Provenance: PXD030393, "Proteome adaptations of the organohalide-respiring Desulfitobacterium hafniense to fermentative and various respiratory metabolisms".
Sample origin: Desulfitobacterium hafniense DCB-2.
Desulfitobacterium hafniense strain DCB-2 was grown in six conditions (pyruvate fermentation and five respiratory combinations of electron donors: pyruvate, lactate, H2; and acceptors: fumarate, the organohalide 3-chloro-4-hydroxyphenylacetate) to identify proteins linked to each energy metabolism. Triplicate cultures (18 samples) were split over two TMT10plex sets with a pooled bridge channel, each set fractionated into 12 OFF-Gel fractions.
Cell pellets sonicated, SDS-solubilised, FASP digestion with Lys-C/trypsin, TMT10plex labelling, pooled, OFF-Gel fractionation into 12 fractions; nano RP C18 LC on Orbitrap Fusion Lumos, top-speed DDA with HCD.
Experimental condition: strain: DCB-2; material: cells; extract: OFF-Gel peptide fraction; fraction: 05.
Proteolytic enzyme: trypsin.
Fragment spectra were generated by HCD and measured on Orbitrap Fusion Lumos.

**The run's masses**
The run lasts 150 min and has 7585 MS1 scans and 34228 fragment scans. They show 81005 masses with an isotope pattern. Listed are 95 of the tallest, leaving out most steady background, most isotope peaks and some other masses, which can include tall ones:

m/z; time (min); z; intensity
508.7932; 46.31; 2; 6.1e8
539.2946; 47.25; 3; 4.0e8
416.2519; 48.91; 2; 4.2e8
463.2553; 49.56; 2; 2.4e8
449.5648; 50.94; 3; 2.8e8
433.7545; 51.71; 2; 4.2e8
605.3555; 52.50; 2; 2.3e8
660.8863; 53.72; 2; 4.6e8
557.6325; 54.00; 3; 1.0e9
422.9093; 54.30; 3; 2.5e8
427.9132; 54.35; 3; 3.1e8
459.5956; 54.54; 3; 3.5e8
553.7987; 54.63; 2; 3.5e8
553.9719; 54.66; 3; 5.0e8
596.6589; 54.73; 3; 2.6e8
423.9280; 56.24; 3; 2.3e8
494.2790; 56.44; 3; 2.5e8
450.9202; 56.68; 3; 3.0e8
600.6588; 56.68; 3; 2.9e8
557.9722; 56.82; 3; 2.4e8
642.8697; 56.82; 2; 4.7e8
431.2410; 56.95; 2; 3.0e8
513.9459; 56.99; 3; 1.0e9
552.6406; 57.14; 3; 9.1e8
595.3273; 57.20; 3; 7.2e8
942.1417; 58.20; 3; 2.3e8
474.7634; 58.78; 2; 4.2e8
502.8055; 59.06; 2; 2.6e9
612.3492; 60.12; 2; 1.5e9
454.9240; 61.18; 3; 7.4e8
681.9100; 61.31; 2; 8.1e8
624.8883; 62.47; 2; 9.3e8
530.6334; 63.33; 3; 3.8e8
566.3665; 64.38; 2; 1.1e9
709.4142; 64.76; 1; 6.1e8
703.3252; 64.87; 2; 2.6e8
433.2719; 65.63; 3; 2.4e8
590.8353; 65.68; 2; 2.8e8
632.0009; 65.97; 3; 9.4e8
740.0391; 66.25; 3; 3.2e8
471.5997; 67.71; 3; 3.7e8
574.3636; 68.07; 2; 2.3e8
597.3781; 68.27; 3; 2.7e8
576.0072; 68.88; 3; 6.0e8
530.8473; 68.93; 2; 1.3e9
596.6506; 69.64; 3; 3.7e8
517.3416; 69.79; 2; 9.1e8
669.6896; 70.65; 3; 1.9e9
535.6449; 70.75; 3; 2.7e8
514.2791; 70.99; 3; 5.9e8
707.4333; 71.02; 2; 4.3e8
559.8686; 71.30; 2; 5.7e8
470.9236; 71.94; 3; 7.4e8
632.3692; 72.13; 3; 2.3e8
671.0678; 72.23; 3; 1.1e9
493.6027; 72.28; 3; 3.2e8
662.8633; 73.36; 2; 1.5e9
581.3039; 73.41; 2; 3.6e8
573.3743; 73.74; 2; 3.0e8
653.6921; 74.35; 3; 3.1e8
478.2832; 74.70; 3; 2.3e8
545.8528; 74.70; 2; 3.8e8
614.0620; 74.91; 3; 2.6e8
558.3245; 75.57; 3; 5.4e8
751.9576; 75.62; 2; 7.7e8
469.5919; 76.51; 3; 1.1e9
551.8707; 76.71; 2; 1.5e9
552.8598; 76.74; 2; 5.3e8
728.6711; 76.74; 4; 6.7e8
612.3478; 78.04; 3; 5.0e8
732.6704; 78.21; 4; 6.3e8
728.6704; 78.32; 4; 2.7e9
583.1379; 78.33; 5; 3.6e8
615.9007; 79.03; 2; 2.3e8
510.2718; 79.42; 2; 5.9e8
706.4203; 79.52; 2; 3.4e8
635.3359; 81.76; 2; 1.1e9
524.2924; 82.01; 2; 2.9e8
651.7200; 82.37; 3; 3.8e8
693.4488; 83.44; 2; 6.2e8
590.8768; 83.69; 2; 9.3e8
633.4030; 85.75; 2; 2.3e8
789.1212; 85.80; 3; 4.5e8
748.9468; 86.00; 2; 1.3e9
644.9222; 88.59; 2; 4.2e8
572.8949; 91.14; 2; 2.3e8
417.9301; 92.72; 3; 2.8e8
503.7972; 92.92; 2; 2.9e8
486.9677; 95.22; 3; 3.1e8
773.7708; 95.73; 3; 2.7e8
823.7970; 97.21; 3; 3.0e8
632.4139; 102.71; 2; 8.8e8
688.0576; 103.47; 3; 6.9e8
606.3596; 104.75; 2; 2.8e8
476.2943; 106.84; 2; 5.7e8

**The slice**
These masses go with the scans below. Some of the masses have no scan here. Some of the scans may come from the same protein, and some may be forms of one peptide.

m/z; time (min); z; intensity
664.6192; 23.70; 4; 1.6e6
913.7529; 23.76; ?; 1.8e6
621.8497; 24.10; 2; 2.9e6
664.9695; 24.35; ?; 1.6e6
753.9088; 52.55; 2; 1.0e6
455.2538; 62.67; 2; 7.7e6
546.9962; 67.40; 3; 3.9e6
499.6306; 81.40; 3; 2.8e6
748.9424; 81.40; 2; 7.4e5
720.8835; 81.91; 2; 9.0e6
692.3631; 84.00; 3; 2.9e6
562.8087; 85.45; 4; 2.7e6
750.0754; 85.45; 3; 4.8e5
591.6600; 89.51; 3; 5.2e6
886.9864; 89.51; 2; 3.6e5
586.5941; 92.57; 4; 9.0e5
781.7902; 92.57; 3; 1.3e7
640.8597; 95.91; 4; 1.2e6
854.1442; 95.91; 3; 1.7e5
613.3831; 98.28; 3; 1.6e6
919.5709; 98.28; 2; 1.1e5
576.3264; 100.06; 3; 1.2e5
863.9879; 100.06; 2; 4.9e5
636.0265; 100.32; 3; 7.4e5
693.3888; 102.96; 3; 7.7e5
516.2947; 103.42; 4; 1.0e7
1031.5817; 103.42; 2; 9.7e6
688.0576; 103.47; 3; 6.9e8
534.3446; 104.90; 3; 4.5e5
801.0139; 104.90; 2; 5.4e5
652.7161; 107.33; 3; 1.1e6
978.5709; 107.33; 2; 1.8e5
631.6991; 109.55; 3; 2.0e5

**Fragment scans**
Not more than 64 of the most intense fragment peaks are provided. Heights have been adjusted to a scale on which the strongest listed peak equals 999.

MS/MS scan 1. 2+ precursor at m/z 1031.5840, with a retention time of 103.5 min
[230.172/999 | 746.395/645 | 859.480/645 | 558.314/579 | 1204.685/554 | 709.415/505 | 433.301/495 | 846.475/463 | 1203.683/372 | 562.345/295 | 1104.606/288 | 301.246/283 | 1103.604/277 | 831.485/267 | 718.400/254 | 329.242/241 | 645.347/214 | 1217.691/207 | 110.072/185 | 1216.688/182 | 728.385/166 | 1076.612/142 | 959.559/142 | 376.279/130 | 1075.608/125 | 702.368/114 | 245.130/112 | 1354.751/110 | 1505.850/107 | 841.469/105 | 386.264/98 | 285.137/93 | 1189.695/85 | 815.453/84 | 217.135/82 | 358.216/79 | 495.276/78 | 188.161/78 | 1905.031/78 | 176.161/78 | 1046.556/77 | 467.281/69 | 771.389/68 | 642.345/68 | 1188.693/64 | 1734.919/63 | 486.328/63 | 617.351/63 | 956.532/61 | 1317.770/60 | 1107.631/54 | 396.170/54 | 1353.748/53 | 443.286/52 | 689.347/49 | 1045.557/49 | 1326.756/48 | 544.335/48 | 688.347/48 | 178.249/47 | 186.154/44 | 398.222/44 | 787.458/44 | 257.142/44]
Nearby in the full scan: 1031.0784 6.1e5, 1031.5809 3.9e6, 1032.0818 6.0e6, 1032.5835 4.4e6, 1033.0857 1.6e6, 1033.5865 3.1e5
Interpreted peaks: [(230.172, "whole tag"), (746.395, "b6"), (859.480, "b7"), (558.314, "b4"), (1204.685, "y8 13C"), (709.415, "y4"), (433.301, "y2"), (846.475, "y5"), (1203.683, "y8"), (562.345, "y3"), (1104.606, "b9 13C"), (301.246, "a1"), (1103.604, "b9"), (831.485, "a7"), (718.400, "a6"), (329.242, "b1"), (645.347, "b5"), (1217.691, "b10 13C"), (110.072, "imm(H)"), (1216.688, "b10"), (728.385, "b6-H2O"), (1076.612, "a9 13C"), (959.559, "y6"), (376.279, "y1"), (1075.608, "a9"), (245.130, "internal PF"), (841.469, "b7-H2O"), (386.264, "b2"), (285.137, "internal HF"), (1189.695, "a10 13C"), (217.135, "internal PF-CO"), (358.216, "internal LPF"), (495.276, "internal PFLH"), (771.389, "internal PFLHFE"), (642.345, "internal PFLHF"), (1188.693, "a10"), (617.351, "a5"), (956.532, "b8"), (1353.748, "b11"), (443.286, "b3"), (544.335, "y3-H2O"), (398.222, "internal FLH"), (257.142, "internal HF-CO")]
Likeliest peptide: [TMT6plex]-VGGDSTLPFLHFEGK[TMT6plex]
Probability: 99%
Alternative assignments: none close
Protein: CO dehydrogenase/acetyl-CoA synthase delta subunit, TIM barrel (Dhaf_2793, B8FX98)

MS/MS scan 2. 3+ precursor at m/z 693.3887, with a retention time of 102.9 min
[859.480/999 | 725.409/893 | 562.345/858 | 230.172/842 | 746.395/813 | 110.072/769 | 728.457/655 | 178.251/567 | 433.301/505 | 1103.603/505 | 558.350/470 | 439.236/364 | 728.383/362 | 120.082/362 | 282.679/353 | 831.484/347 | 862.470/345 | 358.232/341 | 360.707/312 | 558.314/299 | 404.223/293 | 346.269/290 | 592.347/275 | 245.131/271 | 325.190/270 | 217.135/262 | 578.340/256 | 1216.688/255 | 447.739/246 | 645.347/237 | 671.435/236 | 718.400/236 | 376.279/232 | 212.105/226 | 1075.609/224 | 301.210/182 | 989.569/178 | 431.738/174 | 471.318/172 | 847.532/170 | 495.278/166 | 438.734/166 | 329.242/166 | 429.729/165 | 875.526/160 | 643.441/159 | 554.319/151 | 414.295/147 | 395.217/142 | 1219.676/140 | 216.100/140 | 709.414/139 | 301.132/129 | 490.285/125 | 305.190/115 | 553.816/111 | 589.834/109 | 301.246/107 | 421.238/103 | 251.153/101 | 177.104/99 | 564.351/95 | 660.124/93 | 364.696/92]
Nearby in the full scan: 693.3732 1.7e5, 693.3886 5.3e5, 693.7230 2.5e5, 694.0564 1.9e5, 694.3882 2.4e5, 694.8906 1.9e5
Compared with scan 1, the neutral mass is about 15.99 Da heavier. Shared peaks include scan 1's b6, b7, b9, b10, y1, y2, y3 and y4. Shifted by that mass: that scan's y5 to 862.470, y8 to 1219.676.
Interpreted peaks: [(859.480, "b7"), (562.345, "y3"), (230.172, "whole tag"), (746.395, "b6"), (110.072, "imm(H)"), (433.301, "y2"), (1103.603, "b9"), (728.383, "b6-H2O"), (120.082, "imm(F)"), (831.484, "a7"), (862.470, "y5"), (558.314, "b4"), (1216.688, "b10"), (645.347, "b5"), (718.400, "a6"), (376.279, "y1"), (1075.609, "a9"), (431.738, "y5++"), (329.242, "b1"), (1219.676, "y8"), (709.414, "y4"), (301.246, "a1")]
Likeliest peptide: [TMT6plex]-VGGDSTLPFLH[Oxidation]FEGK[TMT6plex]
Probability: 70%
Alternative assignments: none close
Protein: CO dehydrogenase/acetyl-CoA synthase delta subunit, TIM barrel (Dhaf_2793, B8FX98), if the peptide is right

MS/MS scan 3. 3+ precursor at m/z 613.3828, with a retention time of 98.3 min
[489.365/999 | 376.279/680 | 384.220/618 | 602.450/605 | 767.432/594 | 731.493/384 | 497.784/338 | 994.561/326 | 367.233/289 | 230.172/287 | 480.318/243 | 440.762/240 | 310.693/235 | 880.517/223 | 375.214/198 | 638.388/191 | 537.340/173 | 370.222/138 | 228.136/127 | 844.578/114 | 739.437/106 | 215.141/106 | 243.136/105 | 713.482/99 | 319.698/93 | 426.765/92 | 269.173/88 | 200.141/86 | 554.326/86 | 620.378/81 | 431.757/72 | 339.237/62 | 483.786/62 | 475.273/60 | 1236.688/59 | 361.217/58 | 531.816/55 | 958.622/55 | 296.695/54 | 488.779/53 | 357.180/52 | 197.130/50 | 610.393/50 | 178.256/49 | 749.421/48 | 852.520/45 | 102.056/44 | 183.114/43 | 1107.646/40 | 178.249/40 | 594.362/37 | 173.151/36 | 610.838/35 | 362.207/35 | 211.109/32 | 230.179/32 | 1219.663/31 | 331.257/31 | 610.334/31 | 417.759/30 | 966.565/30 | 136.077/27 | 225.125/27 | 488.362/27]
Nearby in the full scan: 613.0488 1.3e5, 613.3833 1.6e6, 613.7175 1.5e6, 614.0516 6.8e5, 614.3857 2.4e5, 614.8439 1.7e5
Interpreted peaks: [(489.365, "y2"), (376.279, "y1"), (384.220, "b5++"), (602.450, "y3"), (767.432, "b5"), (731.493, "y4"), (497.784, "b7++"), (994.561, "b7"), (367.233, "b1"), (230.172, "whole tag"), (480.318, "b2"), (440.762, "b6++"), (310.693, "b4-H2O++"), (880.517, "b6"), (375.214, "b5-H2O++"), (638.388, "b4"), (537.340, "b3"), (228.136, "internal LN"), (844.578, "y5"), (739.437, "a5"), (215.141, "internal EL-CO"), (243.136, "internal EL"), (713.482, "y4-H2O"), (319.698, "b4++"), (269.173, "b3++"), (200.141, "internal LN-CO"), (554.326, "b8++"), (620.378, "b4-H2O"), (431.757, "b6-H2O++"), (339.237, "a1"), (1236.688, "b9"), (958.622, "y6"), (488.779, "b7-H2O++"), (357.180, "internal ELN"), (610.393, "a4"), (749.421, "b5-H2O"), (852.520, "a6"), (102.056, "imm(E)"), (1107.646, "b8"), (610.838, "b9-NH3++ 13C"), (1219.663, "b9-NH3"), (610.334, "b9-NH3++"), (966.565, "a7"), (225.125, "internal EL-H2O")]
Likeliest peptide: [TMT6plex]-HLGTELNLEILK[TMT6plex]
Probability: 99%
Alternative assignments: none close
Protein: FAD-dependent protein C-terminal domain-containing protein (Dhaf_1155, B8G0Z9)

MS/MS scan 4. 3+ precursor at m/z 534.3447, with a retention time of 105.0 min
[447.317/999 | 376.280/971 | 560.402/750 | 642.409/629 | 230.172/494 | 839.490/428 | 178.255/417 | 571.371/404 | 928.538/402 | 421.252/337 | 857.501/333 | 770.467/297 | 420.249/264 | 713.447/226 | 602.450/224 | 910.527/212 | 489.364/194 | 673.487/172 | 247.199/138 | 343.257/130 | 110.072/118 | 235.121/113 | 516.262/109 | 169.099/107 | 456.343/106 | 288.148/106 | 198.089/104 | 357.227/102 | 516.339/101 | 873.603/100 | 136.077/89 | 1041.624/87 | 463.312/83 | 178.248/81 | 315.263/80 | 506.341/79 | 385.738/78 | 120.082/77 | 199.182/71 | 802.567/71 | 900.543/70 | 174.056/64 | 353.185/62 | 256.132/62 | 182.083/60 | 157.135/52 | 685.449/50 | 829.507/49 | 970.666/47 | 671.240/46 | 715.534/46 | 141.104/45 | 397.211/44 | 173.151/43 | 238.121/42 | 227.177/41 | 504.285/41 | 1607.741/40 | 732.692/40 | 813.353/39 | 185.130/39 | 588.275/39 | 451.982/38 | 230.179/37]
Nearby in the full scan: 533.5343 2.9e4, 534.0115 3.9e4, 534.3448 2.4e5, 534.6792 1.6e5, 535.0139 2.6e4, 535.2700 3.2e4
Interpreted peaks: [(447.317, "y2"), (376.280, "y1"), (560.402, "y3"), (642.409, "b4"), (230.172, "whole tag"), (839.490, "b7-H2O"), (571.371, "b3"), (928.538, "b8"), (857.501, "b7"), (770.467, "b6"), (713.447, "b5"), (910.527, "b8-H2O"), (673.487, "y4"), (343.257, "b1"), (456.343, "b2"), (1041.624, "b9"), (315.263, "a1"), (199.182, "internal IL-CO"), (900.543, "a8"), (157.135, "internal AI-CO"), (685.449, "a5"), (829.507, "a7"), (227.177, "internal IL"), (185.130, "internal AI")]
Likeliest peptide: [TMT6plex]-ILDAAGSAILAK[TMT6plex]
Probability: 99%
Alternative assignments: none close
Protein: Vitamin B12 dependent methionine synthase activation region (Dhaf_3878, B8FSA6)

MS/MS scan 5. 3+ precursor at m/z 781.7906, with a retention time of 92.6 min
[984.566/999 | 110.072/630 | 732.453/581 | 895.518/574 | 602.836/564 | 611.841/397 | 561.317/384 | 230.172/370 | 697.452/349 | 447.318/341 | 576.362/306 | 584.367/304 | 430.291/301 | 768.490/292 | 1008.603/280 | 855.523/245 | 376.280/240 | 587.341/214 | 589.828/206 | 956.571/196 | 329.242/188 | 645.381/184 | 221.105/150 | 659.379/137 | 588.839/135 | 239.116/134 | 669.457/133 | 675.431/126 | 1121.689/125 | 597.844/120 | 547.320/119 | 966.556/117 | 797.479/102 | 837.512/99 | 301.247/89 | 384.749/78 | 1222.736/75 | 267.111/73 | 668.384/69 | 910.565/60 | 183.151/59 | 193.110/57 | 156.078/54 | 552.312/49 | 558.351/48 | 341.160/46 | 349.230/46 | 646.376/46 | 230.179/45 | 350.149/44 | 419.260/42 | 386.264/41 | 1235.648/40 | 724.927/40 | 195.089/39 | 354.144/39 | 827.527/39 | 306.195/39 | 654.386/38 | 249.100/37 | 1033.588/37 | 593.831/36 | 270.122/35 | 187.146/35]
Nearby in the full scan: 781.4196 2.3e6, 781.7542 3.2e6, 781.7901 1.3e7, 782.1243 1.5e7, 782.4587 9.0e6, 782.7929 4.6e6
Interpreted peaks: [(984.566, "b8"), (110.072, "imm(H)"), (732.453, "y5"), (895.518, "y6"), (602.836, "b10-H2O++"), (611.841, "b10++"), (561.317, "b9++"), (230.172, "whole tag"), (697.452, "b5"), (447.318, "y2"), (576.362, "y3"), (584.367, "b4"), (430.291, "b2"), (768.490, "b6"), (1008.603, "y7"), (855.523, "b7"), (376.280, "y1"), (956.571, "a8"), (329.242, "b1"), (221.105, "internal HT-H2O"), (659.379, "b11-H2O++"), (239.116, "internal HT"), (669.457, "a5"), (675.431, "y4"), (1121.689, "y8"), (966.556, "b8-H2O"), (837.512, "b7-H2O"), (301.247, "a1"), (1222.736, "y9"), (267.111, "internal EH"), (668.384, "b11++"), (552.312, "b9-H2O++"), (558.351, "y3-H2O"), (724.927, "b12++"), (354.144, "internal SEH"), (827.527, "a7"), (249.100, "internal EH-H2O")]
Likeliest peptide: [TMT6plex]-VTPGIASEHTLLYGVEAK[TMT6plex]
Probability: 99%
Alternative assignments: none close
Protein: FAD-dependent protein C-terminal domain-containing protein (Dhaf_1155, B8G0Z9)

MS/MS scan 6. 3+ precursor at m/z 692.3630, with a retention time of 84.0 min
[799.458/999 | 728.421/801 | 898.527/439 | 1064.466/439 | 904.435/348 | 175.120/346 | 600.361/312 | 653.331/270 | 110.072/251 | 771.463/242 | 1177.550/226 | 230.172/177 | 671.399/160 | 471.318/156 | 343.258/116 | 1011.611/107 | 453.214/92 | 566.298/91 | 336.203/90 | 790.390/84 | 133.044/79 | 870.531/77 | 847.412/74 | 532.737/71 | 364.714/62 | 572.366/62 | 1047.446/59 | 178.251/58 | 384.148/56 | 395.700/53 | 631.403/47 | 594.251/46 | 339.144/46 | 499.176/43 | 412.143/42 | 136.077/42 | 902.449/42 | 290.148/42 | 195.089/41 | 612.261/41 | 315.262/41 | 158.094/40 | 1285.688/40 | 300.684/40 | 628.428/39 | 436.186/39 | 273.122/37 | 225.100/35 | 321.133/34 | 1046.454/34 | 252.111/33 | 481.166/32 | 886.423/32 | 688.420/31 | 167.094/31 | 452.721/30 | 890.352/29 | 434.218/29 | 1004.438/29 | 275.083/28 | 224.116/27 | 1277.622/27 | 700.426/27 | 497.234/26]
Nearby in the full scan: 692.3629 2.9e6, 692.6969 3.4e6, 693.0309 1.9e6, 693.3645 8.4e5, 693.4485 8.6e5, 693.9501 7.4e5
Interpreted peaks: [(799.458, "b6"), (728.421, "b5"), (898.527, "b7"), (1064.466, "y9"), (904.435, "y8"), (175.120, "y1"), (600.361, "b3"), (653.331, "y5"), (110.072, "imm(H)"), (771.463, "a6"), (1177.550, "y10"), (230.172, "whole tag"), (671.399, "b4"), (471.318, "b2"), (343.258, "b1"), (1011.611, "b8"), (453.214, "y3"), (566.298, "y4"), (790.390, "y6"), (133.044, "imm(C(cam))"), (870.531, "a7"), (847.412, "y7"), (532.737, "y9++"), (572.366, "a3"), (1047.446, "y9-NH3"), (395.700, "y6++"), (339.144, "internal GGHS"), (412.143, "internal C[Carbamidomethyl]GGH"), (136.077, "imm(Y)"), (290.148, "y2"), (195.089, "internal GH"), (315.262, "a1"), (158.094, "y1-NH3"), (1285.688, "b11"), (436.186, "y3-NH3"), (273.122, "y2-NH3"), (225.100, "internal HS"), (1046.454, "y9-H2O"), (252.111, "internal GGH"), (886.423, "y8-H2O"), (167.094, "internal GH-CO"), (452.721, "y8++"), (275.083, "internal C[Carbamidomethyl]GG"), (700.426, "a5")]
Likeliest peptide: [TMT6plex]-LQEAGAVLC[Carbamidomethyl]GGHSIYDR
Probability: 99%
Alternative assignments: none close
Protein: Selenide, water dikinase (selD, B8FWU2)

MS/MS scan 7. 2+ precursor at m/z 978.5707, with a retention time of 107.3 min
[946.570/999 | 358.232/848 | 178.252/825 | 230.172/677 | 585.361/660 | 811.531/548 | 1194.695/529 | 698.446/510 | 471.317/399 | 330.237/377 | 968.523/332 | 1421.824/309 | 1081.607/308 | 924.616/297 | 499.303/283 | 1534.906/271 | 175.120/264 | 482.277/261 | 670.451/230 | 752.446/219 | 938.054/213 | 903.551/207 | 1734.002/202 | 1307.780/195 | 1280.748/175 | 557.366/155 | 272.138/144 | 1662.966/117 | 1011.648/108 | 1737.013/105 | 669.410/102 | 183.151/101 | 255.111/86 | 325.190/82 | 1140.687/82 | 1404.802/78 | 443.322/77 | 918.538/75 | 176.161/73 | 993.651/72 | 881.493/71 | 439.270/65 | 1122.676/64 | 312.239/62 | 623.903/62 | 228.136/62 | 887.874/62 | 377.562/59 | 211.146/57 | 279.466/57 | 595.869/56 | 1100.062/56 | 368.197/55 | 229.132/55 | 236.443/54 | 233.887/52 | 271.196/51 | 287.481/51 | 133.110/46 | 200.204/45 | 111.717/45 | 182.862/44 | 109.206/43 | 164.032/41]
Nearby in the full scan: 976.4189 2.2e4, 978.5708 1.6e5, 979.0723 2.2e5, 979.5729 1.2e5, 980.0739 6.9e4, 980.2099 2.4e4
Interpreted peaks: [(946.570, "prec-CH4SO++"), (358.232, "b1"), (230.172, "whole tag"), (585.361, "b3"), (811.531, "b5"), (1194.695, "y11-CH4SO"), (698.446, "b4"), (471.317, "b2"), (330.237, "a1"), (968.523, "y9-CH4SO"), (1421.824, "y13-CH4SO"), (1081.607, "y10-CH4SO"), (924.616, "b6"), (499.303, "y4"), (1534.906, "y14-CH4SO"), (175.120, "y1"), (482.277, "y4-NH3"), (670.451, "a4"), (752.446, "y7-CH4SO"), (1307.780, "y12-CH4SO"), (1280.748, "b10-CH4SO"), (557.366, "a3"), (272.138, "y2-NH3"), (1011.648, "b7"), (669.410, "y6"), (183.151, "internal LP-CO"), (325.190, "internal PLN"), (1140.687, "b8"), (443.322, "a2"), (881.493, "y8-CH4SO"), (1122.676, "b8-H2O"), (228.136, "internal LN"), (211.146, "internal LP")]
Likeliest peptide: [TMT6plex]-QLNILISEM[Oxidation]GLPLNR
Probability: 99%
Alternative assignments: none close
Protein: CO dehydrogenase/acetyl-CoA synthase delta subunit, TIM barrel (Dhaf_2793, B8FX98)

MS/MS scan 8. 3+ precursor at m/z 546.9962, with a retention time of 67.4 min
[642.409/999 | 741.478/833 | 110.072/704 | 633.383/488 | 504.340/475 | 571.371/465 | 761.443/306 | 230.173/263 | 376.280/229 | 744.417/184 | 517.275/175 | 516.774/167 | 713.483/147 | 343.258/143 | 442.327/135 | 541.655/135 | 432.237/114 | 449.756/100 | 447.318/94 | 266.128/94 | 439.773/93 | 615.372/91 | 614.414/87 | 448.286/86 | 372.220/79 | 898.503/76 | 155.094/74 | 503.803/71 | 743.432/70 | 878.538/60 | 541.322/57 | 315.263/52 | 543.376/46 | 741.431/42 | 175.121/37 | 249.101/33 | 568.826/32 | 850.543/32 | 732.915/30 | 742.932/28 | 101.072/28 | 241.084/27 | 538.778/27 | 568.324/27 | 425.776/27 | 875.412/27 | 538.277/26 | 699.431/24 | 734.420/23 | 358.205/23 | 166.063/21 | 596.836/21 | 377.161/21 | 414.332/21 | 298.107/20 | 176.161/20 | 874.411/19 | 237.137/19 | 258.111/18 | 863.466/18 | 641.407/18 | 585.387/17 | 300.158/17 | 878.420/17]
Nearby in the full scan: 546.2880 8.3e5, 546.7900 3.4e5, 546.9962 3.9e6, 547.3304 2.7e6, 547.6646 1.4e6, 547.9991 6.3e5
Interpreted peaks: [(642.409, "b4"), (741.478, "b5"), (110.072, "imm(H)"), (633.383, "y4"), (504.340, "y3"), (571.371, "b3"), (761.443, "y5"), (230.173, "whole tag"), (376.280, "y1"), (744.417, "y5-NH3"), (713.483, "a5"), (343.258, "b1"), (442.327, "b2"), (449.756, "y6++"), (447.318, "y2"), (266.128, "internal HQ"), (439.773, "b6++"), (615.372, "y4-H2O"), (614.414, "a4"), (372.220, "y5-H2O++"), (898.503, "y6"), (503.803, "b7++"), (743.432, "y5-H2O"), (878.538, "b6"), (541.322, "prec-NH3+++"), (315.263, "a1"), (543.376, "a3"), (568.826, "b8++ 13C"), (850.543, "a6"), (101.072, "imm(Q)"), (568.324, "b8++"), (596.836, "b9++"), (414.332, "a2"), (237.137, "internal VH"), (258.111, "internal QE"), (300.158, "internal VEA")]
Likeliest peptide: [TMT6plex]-LVEAVHQEGAK[TMT6plex]
Probability: 99%
Alternative assignments: none close
Protein: NADH:flavin oxidoreductase/NADH oxidase (Dhaf_4536, B8FWN9)

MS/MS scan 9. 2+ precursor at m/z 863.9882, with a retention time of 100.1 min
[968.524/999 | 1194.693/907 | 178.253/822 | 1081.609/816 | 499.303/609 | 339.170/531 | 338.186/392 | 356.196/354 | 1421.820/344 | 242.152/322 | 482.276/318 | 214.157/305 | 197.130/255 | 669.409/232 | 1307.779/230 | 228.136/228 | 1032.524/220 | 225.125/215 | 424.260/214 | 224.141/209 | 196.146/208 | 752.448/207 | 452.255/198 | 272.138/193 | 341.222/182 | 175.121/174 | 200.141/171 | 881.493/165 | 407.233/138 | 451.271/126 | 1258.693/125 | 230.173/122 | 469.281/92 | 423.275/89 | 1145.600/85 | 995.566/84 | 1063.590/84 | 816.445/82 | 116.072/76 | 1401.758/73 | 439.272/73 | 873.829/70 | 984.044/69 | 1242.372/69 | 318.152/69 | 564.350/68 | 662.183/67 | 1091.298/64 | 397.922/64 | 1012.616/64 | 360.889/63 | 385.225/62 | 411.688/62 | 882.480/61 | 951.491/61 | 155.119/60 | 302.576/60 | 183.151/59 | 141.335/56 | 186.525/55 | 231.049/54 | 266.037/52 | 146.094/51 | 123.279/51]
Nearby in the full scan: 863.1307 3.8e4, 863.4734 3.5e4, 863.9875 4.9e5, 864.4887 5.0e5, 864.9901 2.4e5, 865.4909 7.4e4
Relative to scan 7, this peptide measures about 229.16 Da lighter. The peaks in common include that scan's y1, y4 and y6. Shifted by that mass: scan 7's b2 to 242.152, b3 to 356.196, b4 to 469.281.
Interpreted peaks: [(968.524, "y9-CH4SO"), (1194.693, "y11-CH4SO"), (1081.609, "y10-CH4SO"), (499.303, "y4"), (339.170, "b3-NH3"), (338.186, "b3-H2O"), (356.196, "b3"), (1421.820, "y13-CH4SO"), (242.152, "b2"), (482.276, "y4-NH3"), (214.157, "a2"), (669.409, "y6"), (1307.779, "y12-CH4SO"), (1032.524, "y9"), (225.125, "b2-NH3"), (224.141, "b2-H2O"), (752.448, "y7-CH4SO"), (452.255, "b4-NH3"), (272.138, "y2-NH3"), (341.222, "internal LNI"), (175.121, "y1"), (881.493, "y8-CH4SO"), (451.271, "b4-H2O"), (1258.693, "y11"), (469.281, "b4"), (1145.600, "y10"), (816.445, "y7"), (318.152, "internal M[Oxidation]GL"), (564.350, "b5-H2O"), (385.225, "y3-NH3")]
Likeliest peptide: QLNILISEM[Oxidation]GLPLNR
Probability: 99%
Alternative assignments: none close
Protein: CO dehydrogenase/acetyl-CoA synthase delta subunit, TIM barrel (Dhaf_2793, B8FX98)

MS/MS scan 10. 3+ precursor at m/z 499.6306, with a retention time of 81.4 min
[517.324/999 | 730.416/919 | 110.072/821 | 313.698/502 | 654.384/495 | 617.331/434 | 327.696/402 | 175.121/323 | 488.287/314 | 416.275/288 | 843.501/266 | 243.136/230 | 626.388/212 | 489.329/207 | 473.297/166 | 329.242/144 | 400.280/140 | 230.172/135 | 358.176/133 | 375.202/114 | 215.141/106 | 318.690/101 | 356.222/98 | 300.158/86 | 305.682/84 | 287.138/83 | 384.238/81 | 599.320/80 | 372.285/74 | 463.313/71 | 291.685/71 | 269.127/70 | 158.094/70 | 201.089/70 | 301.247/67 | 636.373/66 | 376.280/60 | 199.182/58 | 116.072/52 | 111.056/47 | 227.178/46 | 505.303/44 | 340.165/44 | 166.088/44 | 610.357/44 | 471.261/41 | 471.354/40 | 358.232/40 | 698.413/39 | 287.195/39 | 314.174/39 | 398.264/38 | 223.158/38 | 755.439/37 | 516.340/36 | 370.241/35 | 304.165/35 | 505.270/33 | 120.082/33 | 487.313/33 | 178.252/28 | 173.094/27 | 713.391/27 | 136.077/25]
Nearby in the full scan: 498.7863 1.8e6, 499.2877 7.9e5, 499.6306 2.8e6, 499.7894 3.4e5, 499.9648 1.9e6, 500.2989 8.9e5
Interpreted peaks: [(517.324, "b3"), (730.416, "y6"), (110.072, "imm(H)"), (654.384, "b4"), (617.331, "y5"), (327.696, "b4++"), (175.121, "y1"), (488.287, "y4"), (416.275, "b2"), (843.501, "y7"), (243.136, "internal LE"), (626.388, "a4"), (489.329, "a3"), (329.242, "b1"), (230.172, "whole tag"), (358.176, "y3-NH3"), (375.202, "y3"), (215.141, "internal LE-CO"), (318.690, "b4-H2O++"), (356.222, "internal ILE"), (287.138, "y2-NH3"), (384.238, "b5++"), (599.320, "y5-H2O"), (158.094, "y1-NH3"), (201.089, "internal AE"), (301.247, "a1"), (636.373, "b4-H2O"), (199.182, "internal IL-CO"), (227.178, "internal IL"), (505.303, "b7++"), (471.261, "y4-NH3"), (314.174, "internal EIA"), (398.264, "b2-H2O"), (304.165, "y2"), (173.094, "internal AE-CO"), (713.391, "y6-NH3")]
Likeliest peptide: [TMT6plex]-VSTHILEIAER
Probability: 99%
Alternative assignments: none close
Protein: ABC transporter related (Dhaf_2557, B8FV75)

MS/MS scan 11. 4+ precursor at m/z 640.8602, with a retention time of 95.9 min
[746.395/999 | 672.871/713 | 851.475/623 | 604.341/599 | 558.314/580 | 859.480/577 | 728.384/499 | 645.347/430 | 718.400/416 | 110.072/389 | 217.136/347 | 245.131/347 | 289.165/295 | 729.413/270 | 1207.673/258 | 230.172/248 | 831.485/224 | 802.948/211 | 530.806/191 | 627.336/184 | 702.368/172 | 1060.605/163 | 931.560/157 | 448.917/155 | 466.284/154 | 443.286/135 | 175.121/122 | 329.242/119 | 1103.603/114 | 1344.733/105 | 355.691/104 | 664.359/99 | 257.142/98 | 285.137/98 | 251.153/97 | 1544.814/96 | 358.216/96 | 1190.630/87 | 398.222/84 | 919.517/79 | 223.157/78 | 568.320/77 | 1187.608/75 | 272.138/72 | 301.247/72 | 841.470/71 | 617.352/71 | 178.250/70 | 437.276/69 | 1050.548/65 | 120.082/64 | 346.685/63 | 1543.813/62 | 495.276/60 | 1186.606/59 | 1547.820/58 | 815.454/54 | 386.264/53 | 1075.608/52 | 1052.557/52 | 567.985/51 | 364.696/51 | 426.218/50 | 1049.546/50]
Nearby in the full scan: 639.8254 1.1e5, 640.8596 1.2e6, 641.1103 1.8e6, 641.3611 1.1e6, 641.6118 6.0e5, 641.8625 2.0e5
Relative to scan 1, this peptide measures about 498.26 Da heavier. Shared peaks include scan 1's b1, b2, b3, b4, b5, b6, b7 and b9. Shifted by that mass: that scan's y2 to 931.560 (y6 here), y3 to 1060.605 (y7 here), y4 to 1207.673 (y8 here), y5 to 1344.733 (y9 here).
Interpreted peaks: [(746.395, "b6"), (672.871, "y9++"), (851.475, "y12++"), (604.341, "y8++"), (558.314, "b4"), (859.480, "b7"), (728.384, "b6-H2O"), (645.347, "b5"), (718.400, "a6"), (110.072, "imm(H)"), (217.136, "internal PF-CO"), (245.131, "internal PF"), (289.165, "y2"), (729.413, "y10++"), (1207.673, "y8"), (230.172, "whole tag"), (831.485, "a7"), (802.948, "y11++"), (530.806, "y7++"), (627.336, "b5-H2O"), (1060.605, "y7"), (931.560, "y6"), (448.917, "y9+++"), (466.284, "y6++"), (443.286, "b3"), (175.121, "y1"), (329.242, "b1"), (1103.603, "b9"), (1344.733, "y9"), (664.359, "y9-NH3++"), (257.142, "internal HF-CO"), (285.137, "internal HF"), (251.153, "internal LH"), (358.216, "internal LPF"), (398.222, "internal FLH"), (223.157, "internal LH-CO"), (568.320, "y12+++ 13C"), (272.138, "y2-NH3"), (301.247, "a1"), (841.470, "b7-H2O"), (617.352, "a5"), (120.082, "imm(F)"), (495.276, "internal PFLH"), (386.264, "b2"), (1075.608, "a9"), (567.985, "y12+++")]
Likeliest peptide: [TMT6plex]-VGGDSTLPFLHFEGK[TMT6plex]VENR
Probability: 99%
Alternative assignments: none close
Protein: CO dehydrogenase/acetyl-CoA synthase delta subunit, TIM barrel (Dhaf_2793, B8FX98)

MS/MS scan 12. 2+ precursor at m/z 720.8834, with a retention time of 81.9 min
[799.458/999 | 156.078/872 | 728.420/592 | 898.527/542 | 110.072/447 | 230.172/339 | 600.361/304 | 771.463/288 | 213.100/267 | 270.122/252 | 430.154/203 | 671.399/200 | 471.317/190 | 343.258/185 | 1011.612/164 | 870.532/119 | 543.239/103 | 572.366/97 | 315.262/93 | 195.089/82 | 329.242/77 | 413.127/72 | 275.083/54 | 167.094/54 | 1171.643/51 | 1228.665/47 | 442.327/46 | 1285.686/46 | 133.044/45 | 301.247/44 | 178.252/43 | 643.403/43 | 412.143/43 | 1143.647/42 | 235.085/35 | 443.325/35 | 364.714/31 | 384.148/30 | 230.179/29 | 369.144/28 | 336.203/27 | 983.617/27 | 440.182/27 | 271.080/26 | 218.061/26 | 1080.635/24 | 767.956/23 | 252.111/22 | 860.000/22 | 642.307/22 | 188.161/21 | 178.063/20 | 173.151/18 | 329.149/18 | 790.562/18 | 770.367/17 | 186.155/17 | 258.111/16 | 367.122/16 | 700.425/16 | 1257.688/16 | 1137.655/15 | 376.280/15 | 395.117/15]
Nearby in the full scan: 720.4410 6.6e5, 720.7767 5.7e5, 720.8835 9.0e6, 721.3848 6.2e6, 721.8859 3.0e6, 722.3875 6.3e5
Relative to scan 6, this peptide measures about 634.31 Da lighter. Recurring here: scan 6's b2, b3, b4, b5, b6, b7, b8 and b11. Moved by the same mass: that scan's y6 to 156.078 (y1 here), y7 to 213.100 (y2 here), y8 to 270.122 (y3 here), y9 to 430.154 (y4 here), y10 to 543.239 (y5 here).
Interpreted peaks: [(799.458, "b6"), (156.078, "y1"), (728.420, "b5"), (898.527, "b7"), (110.072, "imm(H)"), (230.172, "whole tag"), (600.361, "b3"), (771.463, "a6"), (213.100, "y2"), (270.122, "y3"), (430.154, "y4"), (671.399, "b4"), (471.317, "b2"), (343.258, "b1"), (1011.612, "b8"), (870.532, "a7"), (543.239, "y5"), (572.366, "a3"), (315.262, "a1"), (195.089, "y2-H2O"), (275.083, "internal C[Carbamidomethyl]GG"), (1171.643, "b9"), (1228.665, "b10"), (1285.686, "b11"), (133.044, "imm(C(cam))"), (643.403, "a4"), (412.143, "y4-H2O"), (1143.647, "a9"), (443.325, "a2"), (983.617, "a8"), (218.061, "internal C[Carbamidomethyl]G"), (252.111, "y3-H2O"), (642.307, "y6"), (329.149, "internal QEA"), (770.367, "y8"), (258.111, "internal QE"), (700.425, "a5"), (1257.688, "a11")]
Likeliest peptide: [TMT6plex]-LQEAGAVLC[Carbamidomethyl]GGH
Probability: 99%
Alternative assignments: none close
Protein: Selenide, water dikinase (selD, B8FWU2)

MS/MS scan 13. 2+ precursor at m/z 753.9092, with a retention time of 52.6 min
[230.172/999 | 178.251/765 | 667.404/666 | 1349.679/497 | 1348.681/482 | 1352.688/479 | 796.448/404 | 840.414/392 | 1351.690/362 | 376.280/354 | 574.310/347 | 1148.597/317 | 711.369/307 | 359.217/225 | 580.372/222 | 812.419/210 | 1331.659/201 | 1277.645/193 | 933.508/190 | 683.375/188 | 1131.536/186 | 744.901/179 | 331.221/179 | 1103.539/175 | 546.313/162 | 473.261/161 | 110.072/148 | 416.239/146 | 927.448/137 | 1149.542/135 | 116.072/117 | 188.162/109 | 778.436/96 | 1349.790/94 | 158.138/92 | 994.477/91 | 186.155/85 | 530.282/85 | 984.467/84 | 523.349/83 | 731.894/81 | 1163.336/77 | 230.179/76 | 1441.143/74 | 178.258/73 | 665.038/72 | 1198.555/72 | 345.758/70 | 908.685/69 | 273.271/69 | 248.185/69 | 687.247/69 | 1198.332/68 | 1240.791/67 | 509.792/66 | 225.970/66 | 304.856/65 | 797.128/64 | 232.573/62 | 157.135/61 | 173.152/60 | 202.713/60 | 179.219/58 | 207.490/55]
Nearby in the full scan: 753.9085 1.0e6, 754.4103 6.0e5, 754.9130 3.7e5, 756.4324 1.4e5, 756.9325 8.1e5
Interpreted peaks: none made
Likeliest peptide: unknown

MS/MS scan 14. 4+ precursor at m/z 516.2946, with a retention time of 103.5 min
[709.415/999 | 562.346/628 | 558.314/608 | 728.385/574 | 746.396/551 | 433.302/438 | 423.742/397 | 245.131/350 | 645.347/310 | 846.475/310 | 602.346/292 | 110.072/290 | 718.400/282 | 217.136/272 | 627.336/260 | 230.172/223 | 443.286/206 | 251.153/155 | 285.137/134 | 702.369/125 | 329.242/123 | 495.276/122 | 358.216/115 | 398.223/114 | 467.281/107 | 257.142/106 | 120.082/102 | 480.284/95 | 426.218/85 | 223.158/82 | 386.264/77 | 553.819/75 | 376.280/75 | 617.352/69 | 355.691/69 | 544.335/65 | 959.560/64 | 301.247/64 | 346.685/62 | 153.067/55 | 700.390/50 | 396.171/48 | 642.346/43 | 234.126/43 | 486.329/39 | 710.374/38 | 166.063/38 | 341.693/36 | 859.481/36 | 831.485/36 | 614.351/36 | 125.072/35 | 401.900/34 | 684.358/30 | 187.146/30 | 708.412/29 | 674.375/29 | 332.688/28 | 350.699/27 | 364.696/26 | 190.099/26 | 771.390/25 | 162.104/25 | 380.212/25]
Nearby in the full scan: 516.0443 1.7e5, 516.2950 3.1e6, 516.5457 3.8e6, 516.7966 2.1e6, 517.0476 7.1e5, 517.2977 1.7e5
The same neutral mass as scan 1, at another charge and at about the same time. Shared peaks include scan 1's b6, b7, y1, y2, y3, y4, y5 and y6.
Interpreted peaks: [(709.415, "y4"), (562.346, "y3"), (558.314, "b4"), (728.385, "b6-H2O"), (746.396, "b6"), (433.302, "y2"), (423.742, "y5++"), (245.131, "internal PF"), (645.347, "b5"), (846.475, "y5"), (602.346, "y8++"), (110.072, "imm(H)"), (718.400, "a6"), (217.136, "internal PF-CO"), (627.336, "b5-H2O"), (230.172, "whole tag"), (443.286, "b3"), (251.153, "internal LH"), (285.137, "internal HF"), (329.242, "b1"), (495.276, "internal PFLH"), (358.216, "internal LPF"), (398.223, "internal FLH"), (257.142, "internal HF-CO"), (120.082, "imm(F)"), (480.284, "y6++"), (223.158, "internal LH-CO"), (386.264, "b2"), (553.819, "y7++"), (376.280, "y1"), (617.352, "a5"), (544.335, "y3-H2O"), (959.560, "y6"), (301.247, "a1"), (642.346, "internal PFLHF"), (859.481, "b7"), (831.485, "a7"), (401.900, "y8+++"), (771.390, "internal PFLHFE")]
Likeliest peptide: [TMT6plex]-VGGDSTLPFLHFEGK[TMT6plex]
Probability: 99%
Alternative assignments: none close
Protein: CO dehydrogenase/acetyl-CoA synthase delta subunit, TIM barrel (Dhaf_2793, B8FX98)

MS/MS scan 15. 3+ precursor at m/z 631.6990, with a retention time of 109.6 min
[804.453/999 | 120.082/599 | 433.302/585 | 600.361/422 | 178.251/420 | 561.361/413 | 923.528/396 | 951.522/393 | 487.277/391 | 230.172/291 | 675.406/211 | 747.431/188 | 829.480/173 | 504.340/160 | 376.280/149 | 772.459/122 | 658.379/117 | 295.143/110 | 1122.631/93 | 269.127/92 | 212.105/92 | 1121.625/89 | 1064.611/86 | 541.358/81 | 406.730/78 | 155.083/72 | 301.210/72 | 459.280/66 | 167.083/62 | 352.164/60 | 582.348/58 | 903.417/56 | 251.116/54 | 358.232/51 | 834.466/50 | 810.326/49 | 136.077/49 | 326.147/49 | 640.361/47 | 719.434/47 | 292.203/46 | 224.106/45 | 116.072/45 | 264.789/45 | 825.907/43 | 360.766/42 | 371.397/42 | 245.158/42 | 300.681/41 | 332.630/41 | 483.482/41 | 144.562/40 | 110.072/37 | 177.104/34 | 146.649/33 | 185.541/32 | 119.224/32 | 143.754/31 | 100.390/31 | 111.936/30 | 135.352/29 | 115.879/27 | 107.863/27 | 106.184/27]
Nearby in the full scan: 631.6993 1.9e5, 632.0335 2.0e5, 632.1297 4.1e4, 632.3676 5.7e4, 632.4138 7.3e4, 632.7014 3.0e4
Interpreted peaks: [(804.453, "b6"), (120.082, "imm(F)"), (433.302, "y2"), (600.361, "b4"), (561.361, "y4"), (923.528, "a7"), (951.522, "b7"), (487.277, "b3"), (230.172, "whole tag"), (675.406, "y5"), (747.431, "b5"), (829.480, "y7"), (504.340, "y3"), (376.280, "y1"), (772.459, "y6"), (658.379, "y5-NH3"), (1122.631, "b9 13C"), (269.127, "internal GPN"), (212.105, "internal PN"), (1121.625, "b9"), (1064.611, "b8"), (406.730, "y7-NH3++"), (155.083, "internal GP"), (301.210, "b1"), (459.280, "a3"), (582.348, "b4-H2O"), (358.232, "b2"), (326.147, "internal GPNG"), (719.434, "a5")]
Likeliest peptide: [TMT6plex]-AGEIFGFLGPNGAGK[TMT6plex]
Probability: 99%
Alternative assignments: none close
Protein: ABC transporter related (Dhaf_2557, B8FV75)

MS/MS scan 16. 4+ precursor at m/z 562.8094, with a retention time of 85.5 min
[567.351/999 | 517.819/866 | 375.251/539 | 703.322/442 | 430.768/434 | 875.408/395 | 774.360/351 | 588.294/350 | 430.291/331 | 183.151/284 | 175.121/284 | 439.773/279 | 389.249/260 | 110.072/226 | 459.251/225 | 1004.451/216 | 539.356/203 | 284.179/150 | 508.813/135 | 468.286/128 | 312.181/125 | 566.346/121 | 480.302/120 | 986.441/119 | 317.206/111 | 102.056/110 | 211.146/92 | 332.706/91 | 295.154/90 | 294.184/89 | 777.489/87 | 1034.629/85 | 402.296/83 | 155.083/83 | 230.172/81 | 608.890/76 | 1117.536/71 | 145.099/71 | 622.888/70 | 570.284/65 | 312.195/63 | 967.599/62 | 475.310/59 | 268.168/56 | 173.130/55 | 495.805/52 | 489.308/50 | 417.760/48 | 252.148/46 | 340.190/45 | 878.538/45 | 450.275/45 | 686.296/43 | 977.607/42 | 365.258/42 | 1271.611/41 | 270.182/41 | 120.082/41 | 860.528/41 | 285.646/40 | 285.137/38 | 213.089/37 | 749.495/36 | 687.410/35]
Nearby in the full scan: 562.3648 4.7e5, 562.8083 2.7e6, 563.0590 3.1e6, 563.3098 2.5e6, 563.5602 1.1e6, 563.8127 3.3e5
Interpreted peaks: [(567.351, "b3"), (517.819, "b8++"), (703.322, "y5"), (430.768, "b6-H2O++"), (875.408, "y7"), (774.360, "y6"), (588.294, "y4"), (430.291, "b2"), (183.151, "internal PI-CO"), (175.121, "y1"), (439.773, "b6++"), (389.249, "b5++"), (110.072, "imm(H)"), (459.251, "y3"), (1004.451, "y8"), (539.356, "a3"), (284.179, "b3++"), (508.813, "b8-H2O++"), (468.286, "internal PITVG"), (312.181, "y2"), (566.346, "b9++"), (480.302, "b7-H2O++"), (986.441, "y8-H2O"), (317.206, "b1"), (102.056, "imm(E)"), (211.146, "internal PI"), (332.706, "b4++"), (295.154, "y2-NH3"), (294.184, "internal PIT-H2O"), (777.489, "b5"), (1034.629, "b8"), (402.296, "a2"), (155.083, "internal GP"), (230.172, "whole tag"), (1117.536, "y9"), (622.888, "b10++"), (570.284, "y4-H2O"), (312.195, "internal PIT"), (268.168, "internal GPL"), (489.308, "b7++"), (340.190, "internal PLE"), (878.538, "b6"), (686.296, "y5-NH3"), (977.607, "b7"), (1271.611, "y11"), (120.082, "imm(F)"), (860.528, "b6-H2O"), (285.646, "y4-H2O++"), (285.137, "internal FH"), (749.495, "a5"), (687.410, "b11++")]
Likeliest peptide: [TMT6plex]-SLHPITVGPLETADEFHR
Probability: 99%
Alternative assignments: none close
Protein: Uncharacterized protein (Dhaf_3035, B8FZZ7)

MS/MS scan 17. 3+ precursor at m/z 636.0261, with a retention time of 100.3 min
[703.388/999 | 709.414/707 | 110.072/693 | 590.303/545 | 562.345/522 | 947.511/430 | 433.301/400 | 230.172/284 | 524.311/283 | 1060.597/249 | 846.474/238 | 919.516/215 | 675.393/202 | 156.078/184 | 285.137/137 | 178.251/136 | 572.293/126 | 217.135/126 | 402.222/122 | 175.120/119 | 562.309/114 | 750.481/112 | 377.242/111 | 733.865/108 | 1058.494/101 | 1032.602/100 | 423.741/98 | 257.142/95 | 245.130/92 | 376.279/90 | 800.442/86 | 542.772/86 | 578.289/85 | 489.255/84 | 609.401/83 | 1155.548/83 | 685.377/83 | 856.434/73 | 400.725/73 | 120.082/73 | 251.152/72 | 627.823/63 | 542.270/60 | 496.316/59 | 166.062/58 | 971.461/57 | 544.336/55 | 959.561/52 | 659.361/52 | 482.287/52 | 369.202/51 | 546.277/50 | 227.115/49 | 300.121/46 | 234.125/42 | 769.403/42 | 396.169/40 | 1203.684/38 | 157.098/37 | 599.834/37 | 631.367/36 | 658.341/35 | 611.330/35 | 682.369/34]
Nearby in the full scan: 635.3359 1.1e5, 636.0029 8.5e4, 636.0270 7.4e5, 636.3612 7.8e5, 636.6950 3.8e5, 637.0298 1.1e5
Compared with scan 14, the neutral mass is about 156.09 Da lighter. The peaks in common include scan 14's y1, y2, y3, y4, y5, y5++ and y6. Shifted by that mass: that scan's b4 to 402.222 (b2 here), b5 to 489.255 (b3 here), b6 to 590.303 (b4 here), b7 to 703.388 (b5 here).
Interpreted peaks: [(703.388, "b5"), (709.414, "y4"), (110.072, "imm(H)"), (590.303, "b4"), (562.345, "y3"), (947.511, "b7"), (433.301, "y2"), (230.172, "whole tag"), (1060.597, "b8"), (846.474, "y5"), (919.516, "a7"), (675.393, "a5"), (285.137, "internal HF"), (572.293, "b4-H2O"), (217.135, "internal PF-CO"), (402.222, "b2"), (562.309, "a4"), (1032.602, "a8"), (423.741, "y5++"), (257.142, "internal HF-CO"), (245.130, "internal PF"), (376.279, "y1"), (800.442, "b6"), (489.255, "b3"), (685.377, "b5-H2O"), (120.082, "imm(F)"), (251.152, "internal LH"), (544.336, "y3-H2O"), (959.561, "y6"), (1203.684, "y8")]
Likeliest peptide: [TMT6plex]-GDSTLPFLHFEGK[TMT6plex]
Probability: 99%
Alternative assignments: none close
Protein: CO dehydrogenase/acetyl-CoA synthase delta subunit, TIM barrel (Dhaf_2793, B8FX98)

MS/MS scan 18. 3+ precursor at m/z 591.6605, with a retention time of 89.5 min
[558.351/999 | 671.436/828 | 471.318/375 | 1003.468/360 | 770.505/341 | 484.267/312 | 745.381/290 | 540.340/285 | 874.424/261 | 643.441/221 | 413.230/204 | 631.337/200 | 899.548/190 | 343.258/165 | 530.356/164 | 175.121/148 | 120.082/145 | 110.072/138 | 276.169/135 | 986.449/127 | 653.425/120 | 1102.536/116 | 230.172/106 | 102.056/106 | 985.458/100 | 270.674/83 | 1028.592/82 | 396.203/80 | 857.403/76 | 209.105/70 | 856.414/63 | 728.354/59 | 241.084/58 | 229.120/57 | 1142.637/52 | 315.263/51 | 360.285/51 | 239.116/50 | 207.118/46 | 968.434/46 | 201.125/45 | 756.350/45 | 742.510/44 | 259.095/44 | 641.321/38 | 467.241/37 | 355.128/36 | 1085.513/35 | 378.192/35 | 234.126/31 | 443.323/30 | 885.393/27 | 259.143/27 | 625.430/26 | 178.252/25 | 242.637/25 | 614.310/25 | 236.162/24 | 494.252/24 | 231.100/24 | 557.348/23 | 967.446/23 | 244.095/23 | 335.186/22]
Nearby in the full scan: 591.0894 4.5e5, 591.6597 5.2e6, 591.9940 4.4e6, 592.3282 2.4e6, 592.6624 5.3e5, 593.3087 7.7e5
Interpreted peaks: [(558.351, "b3"), (671.436, "b4"), (471.318, "b2"), (1003.468, "y8"), (770.505, "b5"), (484.267, "y4"), (745.381, "y6"), (540.340, "b3-H2O"), (874.424, "y7"), (643.441, "a4"), (413.230, "y3"), (631.337, "y5"), (899.548, "b6"), (343.258, "b1"), (530.356, "a3"), (175.121, "y1"), (120.082, "imm(F)"), (110.072, "imm(H)"), (276.169, "y2"), (986.449, "y8-NH3"), (653.425, "b4-H2O"), (1102.536, "y9"), (230.172, "whole tag"), (102.056, "imm(E)"), (985.458, "y8-H2O"), (1028.592, "b7"), (396.203, "y3-NH3"), (857.403, "y7-NH3"), (209.105, "internal AH"), (856.414, "y7-H2O"), (728.354, "y6-NH3"), (241.084, "internal EE-H2O"), (229.120, "internal VE"), (1142.637, "b8"), (315.263, "a1"), (239.116, "internal HT"), (207.118, "y3++"), (201.125, "internal SL"), (742.510, "a5"), (259.095, "internal EE"), (467.241, "y4-NH3"), (1085.513, "y9-NH3"), (234.126, "y4-NH3++"), (443.323, "a2"), (259.143, "y2-NH3"), (242.637, "y4++"), (614.310, "y5-NH3"), (231.100, "internal EE-CO"), (244.095, "internal EN")]
Likeliest peptide: [TMT6plex]-LQSLVEENFAHTR
Probability: 99%
Alternative assignments: none close
Protein: Uncharacterized protein (Dhaf_3035, B8FZZ7)

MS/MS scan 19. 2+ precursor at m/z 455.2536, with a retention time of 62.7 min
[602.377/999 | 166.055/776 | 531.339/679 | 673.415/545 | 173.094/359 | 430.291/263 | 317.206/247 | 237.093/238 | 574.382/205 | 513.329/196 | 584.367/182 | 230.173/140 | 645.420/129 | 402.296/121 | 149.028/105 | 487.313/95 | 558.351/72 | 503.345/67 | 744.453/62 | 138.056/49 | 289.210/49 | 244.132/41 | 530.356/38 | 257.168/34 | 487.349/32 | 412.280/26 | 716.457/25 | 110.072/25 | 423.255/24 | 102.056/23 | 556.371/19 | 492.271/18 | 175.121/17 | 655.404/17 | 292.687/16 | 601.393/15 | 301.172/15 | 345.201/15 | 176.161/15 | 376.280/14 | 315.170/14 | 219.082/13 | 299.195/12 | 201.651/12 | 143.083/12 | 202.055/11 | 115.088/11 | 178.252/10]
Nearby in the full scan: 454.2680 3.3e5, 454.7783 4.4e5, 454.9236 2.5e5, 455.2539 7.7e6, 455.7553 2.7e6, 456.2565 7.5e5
Interpreted peaks: [(602.377, "b4"), (166.055, "y1"), (531.339, "b3"), (673.415, "b5"), (173.094, "y2-CH4SO"), (430.291, "b2"), (317.206, "b1"), (237.093, "y2"), (574.382, "a4"), (513.329, "b3-H2O"), (584.367, "b4-H2O"), (230.173, "whole tag"), (645.420, "a5"), (402.296, "a2"), (503.345, "a3"), (744.453, "b6"), (289.210, "a1"), (244.132, "y3-CH4SO"), (412.280, "b2-H2O"), (716.457, "a6"), (423.255, "prec-CH4SO++"), (102.056, "y1-CH4SO"), (655.404, "b5-H2O"), (315.170, "y4-CH4SO"), (219.082, "y2-H2O"), (143.083, "internal AA"), (115.088, "internal AA-CO")]
Likeliest peptide: [TMT6plex]-SITAAAM[Oxidation]
Probability: 99%
Alternative assignments: none close
Protein: CO dehydrogenase/acetyl-CoA synthase delta subunit, TIM barrel (Dhaf_2793, B8FX98)

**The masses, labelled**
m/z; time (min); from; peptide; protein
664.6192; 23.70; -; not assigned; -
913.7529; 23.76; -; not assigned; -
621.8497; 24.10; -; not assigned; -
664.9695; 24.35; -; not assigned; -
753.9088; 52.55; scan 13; not assigned; -
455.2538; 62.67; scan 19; [TMT6plex]-SITAAAM[Oxidation]; CO dehydrogenase/acetyl-CoA synthase delta subunit, TIM barrel (B8FX98)
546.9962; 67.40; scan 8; [TMT6plex]-LVEAVHQEGAK[TMT6plex]; NADH:flavin oxidoreductase/NADH oxidase (B8FWN9)
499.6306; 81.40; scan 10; [TMT6plex]-VSTHILEIAER; ABC transporter related (B8FV75)
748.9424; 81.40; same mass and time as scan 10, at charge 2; [TMT6plex]-VSTHILEIAER; ABC transporter related (B8FV75)
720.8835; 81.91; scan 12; [TMT6plex]-LQEAGAVLC[Carbamidomethyl]GGH; selD
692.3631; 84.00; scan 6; [TMT6plex]-LQEAGAVLC[Carbamidomethyl]GGHSIYDR; selD
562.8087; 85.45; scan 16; [TMT6plex]-SLHPITVGPLETADEFHR; Uncharacterized protein (B8FZZ7)
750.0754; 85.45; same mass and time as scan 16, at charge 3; [TMT6plex]-SLHPITVGPLETADEFHR; Uncharacterized protein (B8FZZ7)
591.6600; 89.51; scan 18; [TMT6plex]-LQSLVEENFAHTR; Uncharacterized protein (B8FZZ7)
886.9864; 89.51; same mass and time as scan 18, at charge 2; [TMT6plex]-LQSLVEENFAHTR; Uncharacterized protein (B8FZZ7)
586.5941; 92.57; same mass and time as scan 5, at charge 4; [TMT6plex]-VTPGIASEHTLLYGVEAK[TMT6plex]; FAD-dependent protein C-terminal domain-containing protein (B8G0Z9)
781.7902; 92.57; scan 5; [TMT6plex]-VTPGIASEHTLLYGVEAK[TMT6plex]; FAD-dependent protein C-terminal domain-containing protein (B8G0Z9)
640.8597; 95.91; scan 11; [TMT6plex]-VGGDSTLPFLHFEGK[TMT6plex]VENR; CO dehydrogenase/acetyl-CoA synthase delta subunit, TIM barrel (B8FX98)
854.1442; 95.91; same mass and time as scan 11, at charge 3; [TMT6plex]-VGGDSTLPFLHFEGK[TMT6plex]VENR; CO dehydrogenase/acetyl-CoA synthase delta subunit, TIM barrel (B8FX98)
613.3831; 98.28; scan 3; [TMT6plex]-HLGTELNLEILK[TMT6plex]; FAD-dependent protein C-terminal domain-containing protein (B8G0Z9)
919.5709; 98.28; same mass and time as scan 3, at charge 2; [TMT6plex]-HLGTELNLEILK[TMT6plex]; FAD-dependent protein C-terminal domain-containing protein (B8G0Z9)
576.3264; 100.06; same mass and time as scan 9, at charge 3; QLNILISEM[Oxidation]GLPLNR; CO dehydrogenase/acetyl-CoA synthase delta subunit, TIM barrel (B8FX98)
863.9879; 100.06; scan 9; QLNILISEM[Oxidation]GLPLNR; CO dehydrogenase/acetyl-CoA synthase delta subunit, TIM barrel (B8FX98)
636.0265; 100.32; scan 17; [TMT6plex]-GDSTLPFLHFEGK[TMT6plex]; CO dehydrogenase/acetyl-CoA synthase delta subunit, TIM barrel (B8FX98)
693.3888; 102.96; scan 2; [TMT6plex]-VGGDSTLPFLH[Oxidation]FEGK[TMT6plex] (uncertain); CO dehydrogenase/acetyl-CoA synthase delta subunit, TIM barrel (B8FX98), if the peptide is right
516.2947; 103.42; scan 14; [TMT6plex]-VGGDSTLPFLHFEGK[TMT6plex]; CO dehydrogenase/acetyl-CoA synthase delta subunit, TIM barrel (B8FX98)
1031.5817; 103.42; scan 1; [TMT6plex]-VGGDSTLPFLHFEGK[TMT6plex]; CO dehydrogenase/acetyl-CoA synthase delta subunit, TIM barrel (B8FX98)
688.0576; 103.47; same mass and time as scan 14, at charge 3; [TMT6plex]-VGGDSTLPFLHFEGK[TMT6plex]; CO dehydrogenase/acetyl-CoA synthase delta subunit, TIM barrel (B8FX98)
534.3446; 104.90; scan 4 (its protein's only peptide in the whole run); [TMT6plex]-ILDAAGSAILAK[TMT6plex]; Vitamin B12 dependent methionine synthase activation region (B8FSA6) (rests on one peptide)
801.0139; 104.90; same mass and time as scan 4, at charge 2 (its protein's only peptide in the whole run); [TMT6plex]-ILDAAGSAILAK[TMT6plex]; Vitamin B12 dependent methionine synthase activation region (B8FSA6) (rests on one peptide)
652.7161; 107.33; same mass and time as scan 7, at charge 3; [TMT6plex]-QLNILISEM[Oxidation]GLPLNR; CO dehydrogenase/acetyl-CoA synthase delta subunit, TIM barrel (B8FX98)
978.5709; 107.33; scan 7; [TMT6plex]-QLNILISEM[Oxidation]GLPLNR; CO dehydrogenase/acetyl-CoA synthase delta subunit, TIM barrel (B8FX98)
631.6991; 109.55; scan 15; [TMT6plex]-AGEIFGFLGPNGAGK[TMT6plex]; ABC transporter related (B8FV75)

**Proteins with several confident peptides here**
- Scans 1, 7, 9, 11, 14, 17 and 19: 5 peptides of CO dehydrogenase/acetyl-CoA synthase delta subunit, TIM barrel (Dhaf_2793, B8FX98). These scans cover residues 35-53, 171-177 and 196-210 of its 322 residues. Scan 2 may belong here too.
- Scans 3 and 5: 2 peptides of FAD-dependent protein C-terminal domain-containing protein (Dhaf_1155, B8G0Z9). These scans cover residues 156-167 and 409-426 of its 477 residues.
- Scans 6 and 12: 2 peptides of Selenide, water dikinase (selD, B8FWU2). These scans cover residues 123-139 of its 340 residues.
- Scans 10 and 15: 2 peptides of ABC transporter related (Dhaf_2557, B8FV75). These scans cover residues 30-44 and 191-201 of its 259 residues.
- Scans 16 and 18: 2 peptides of Uncharacterized protein (Dhaf_3035, B8FZZ7). These scans cover residues 624-636 and 645-662 of its 676 residues.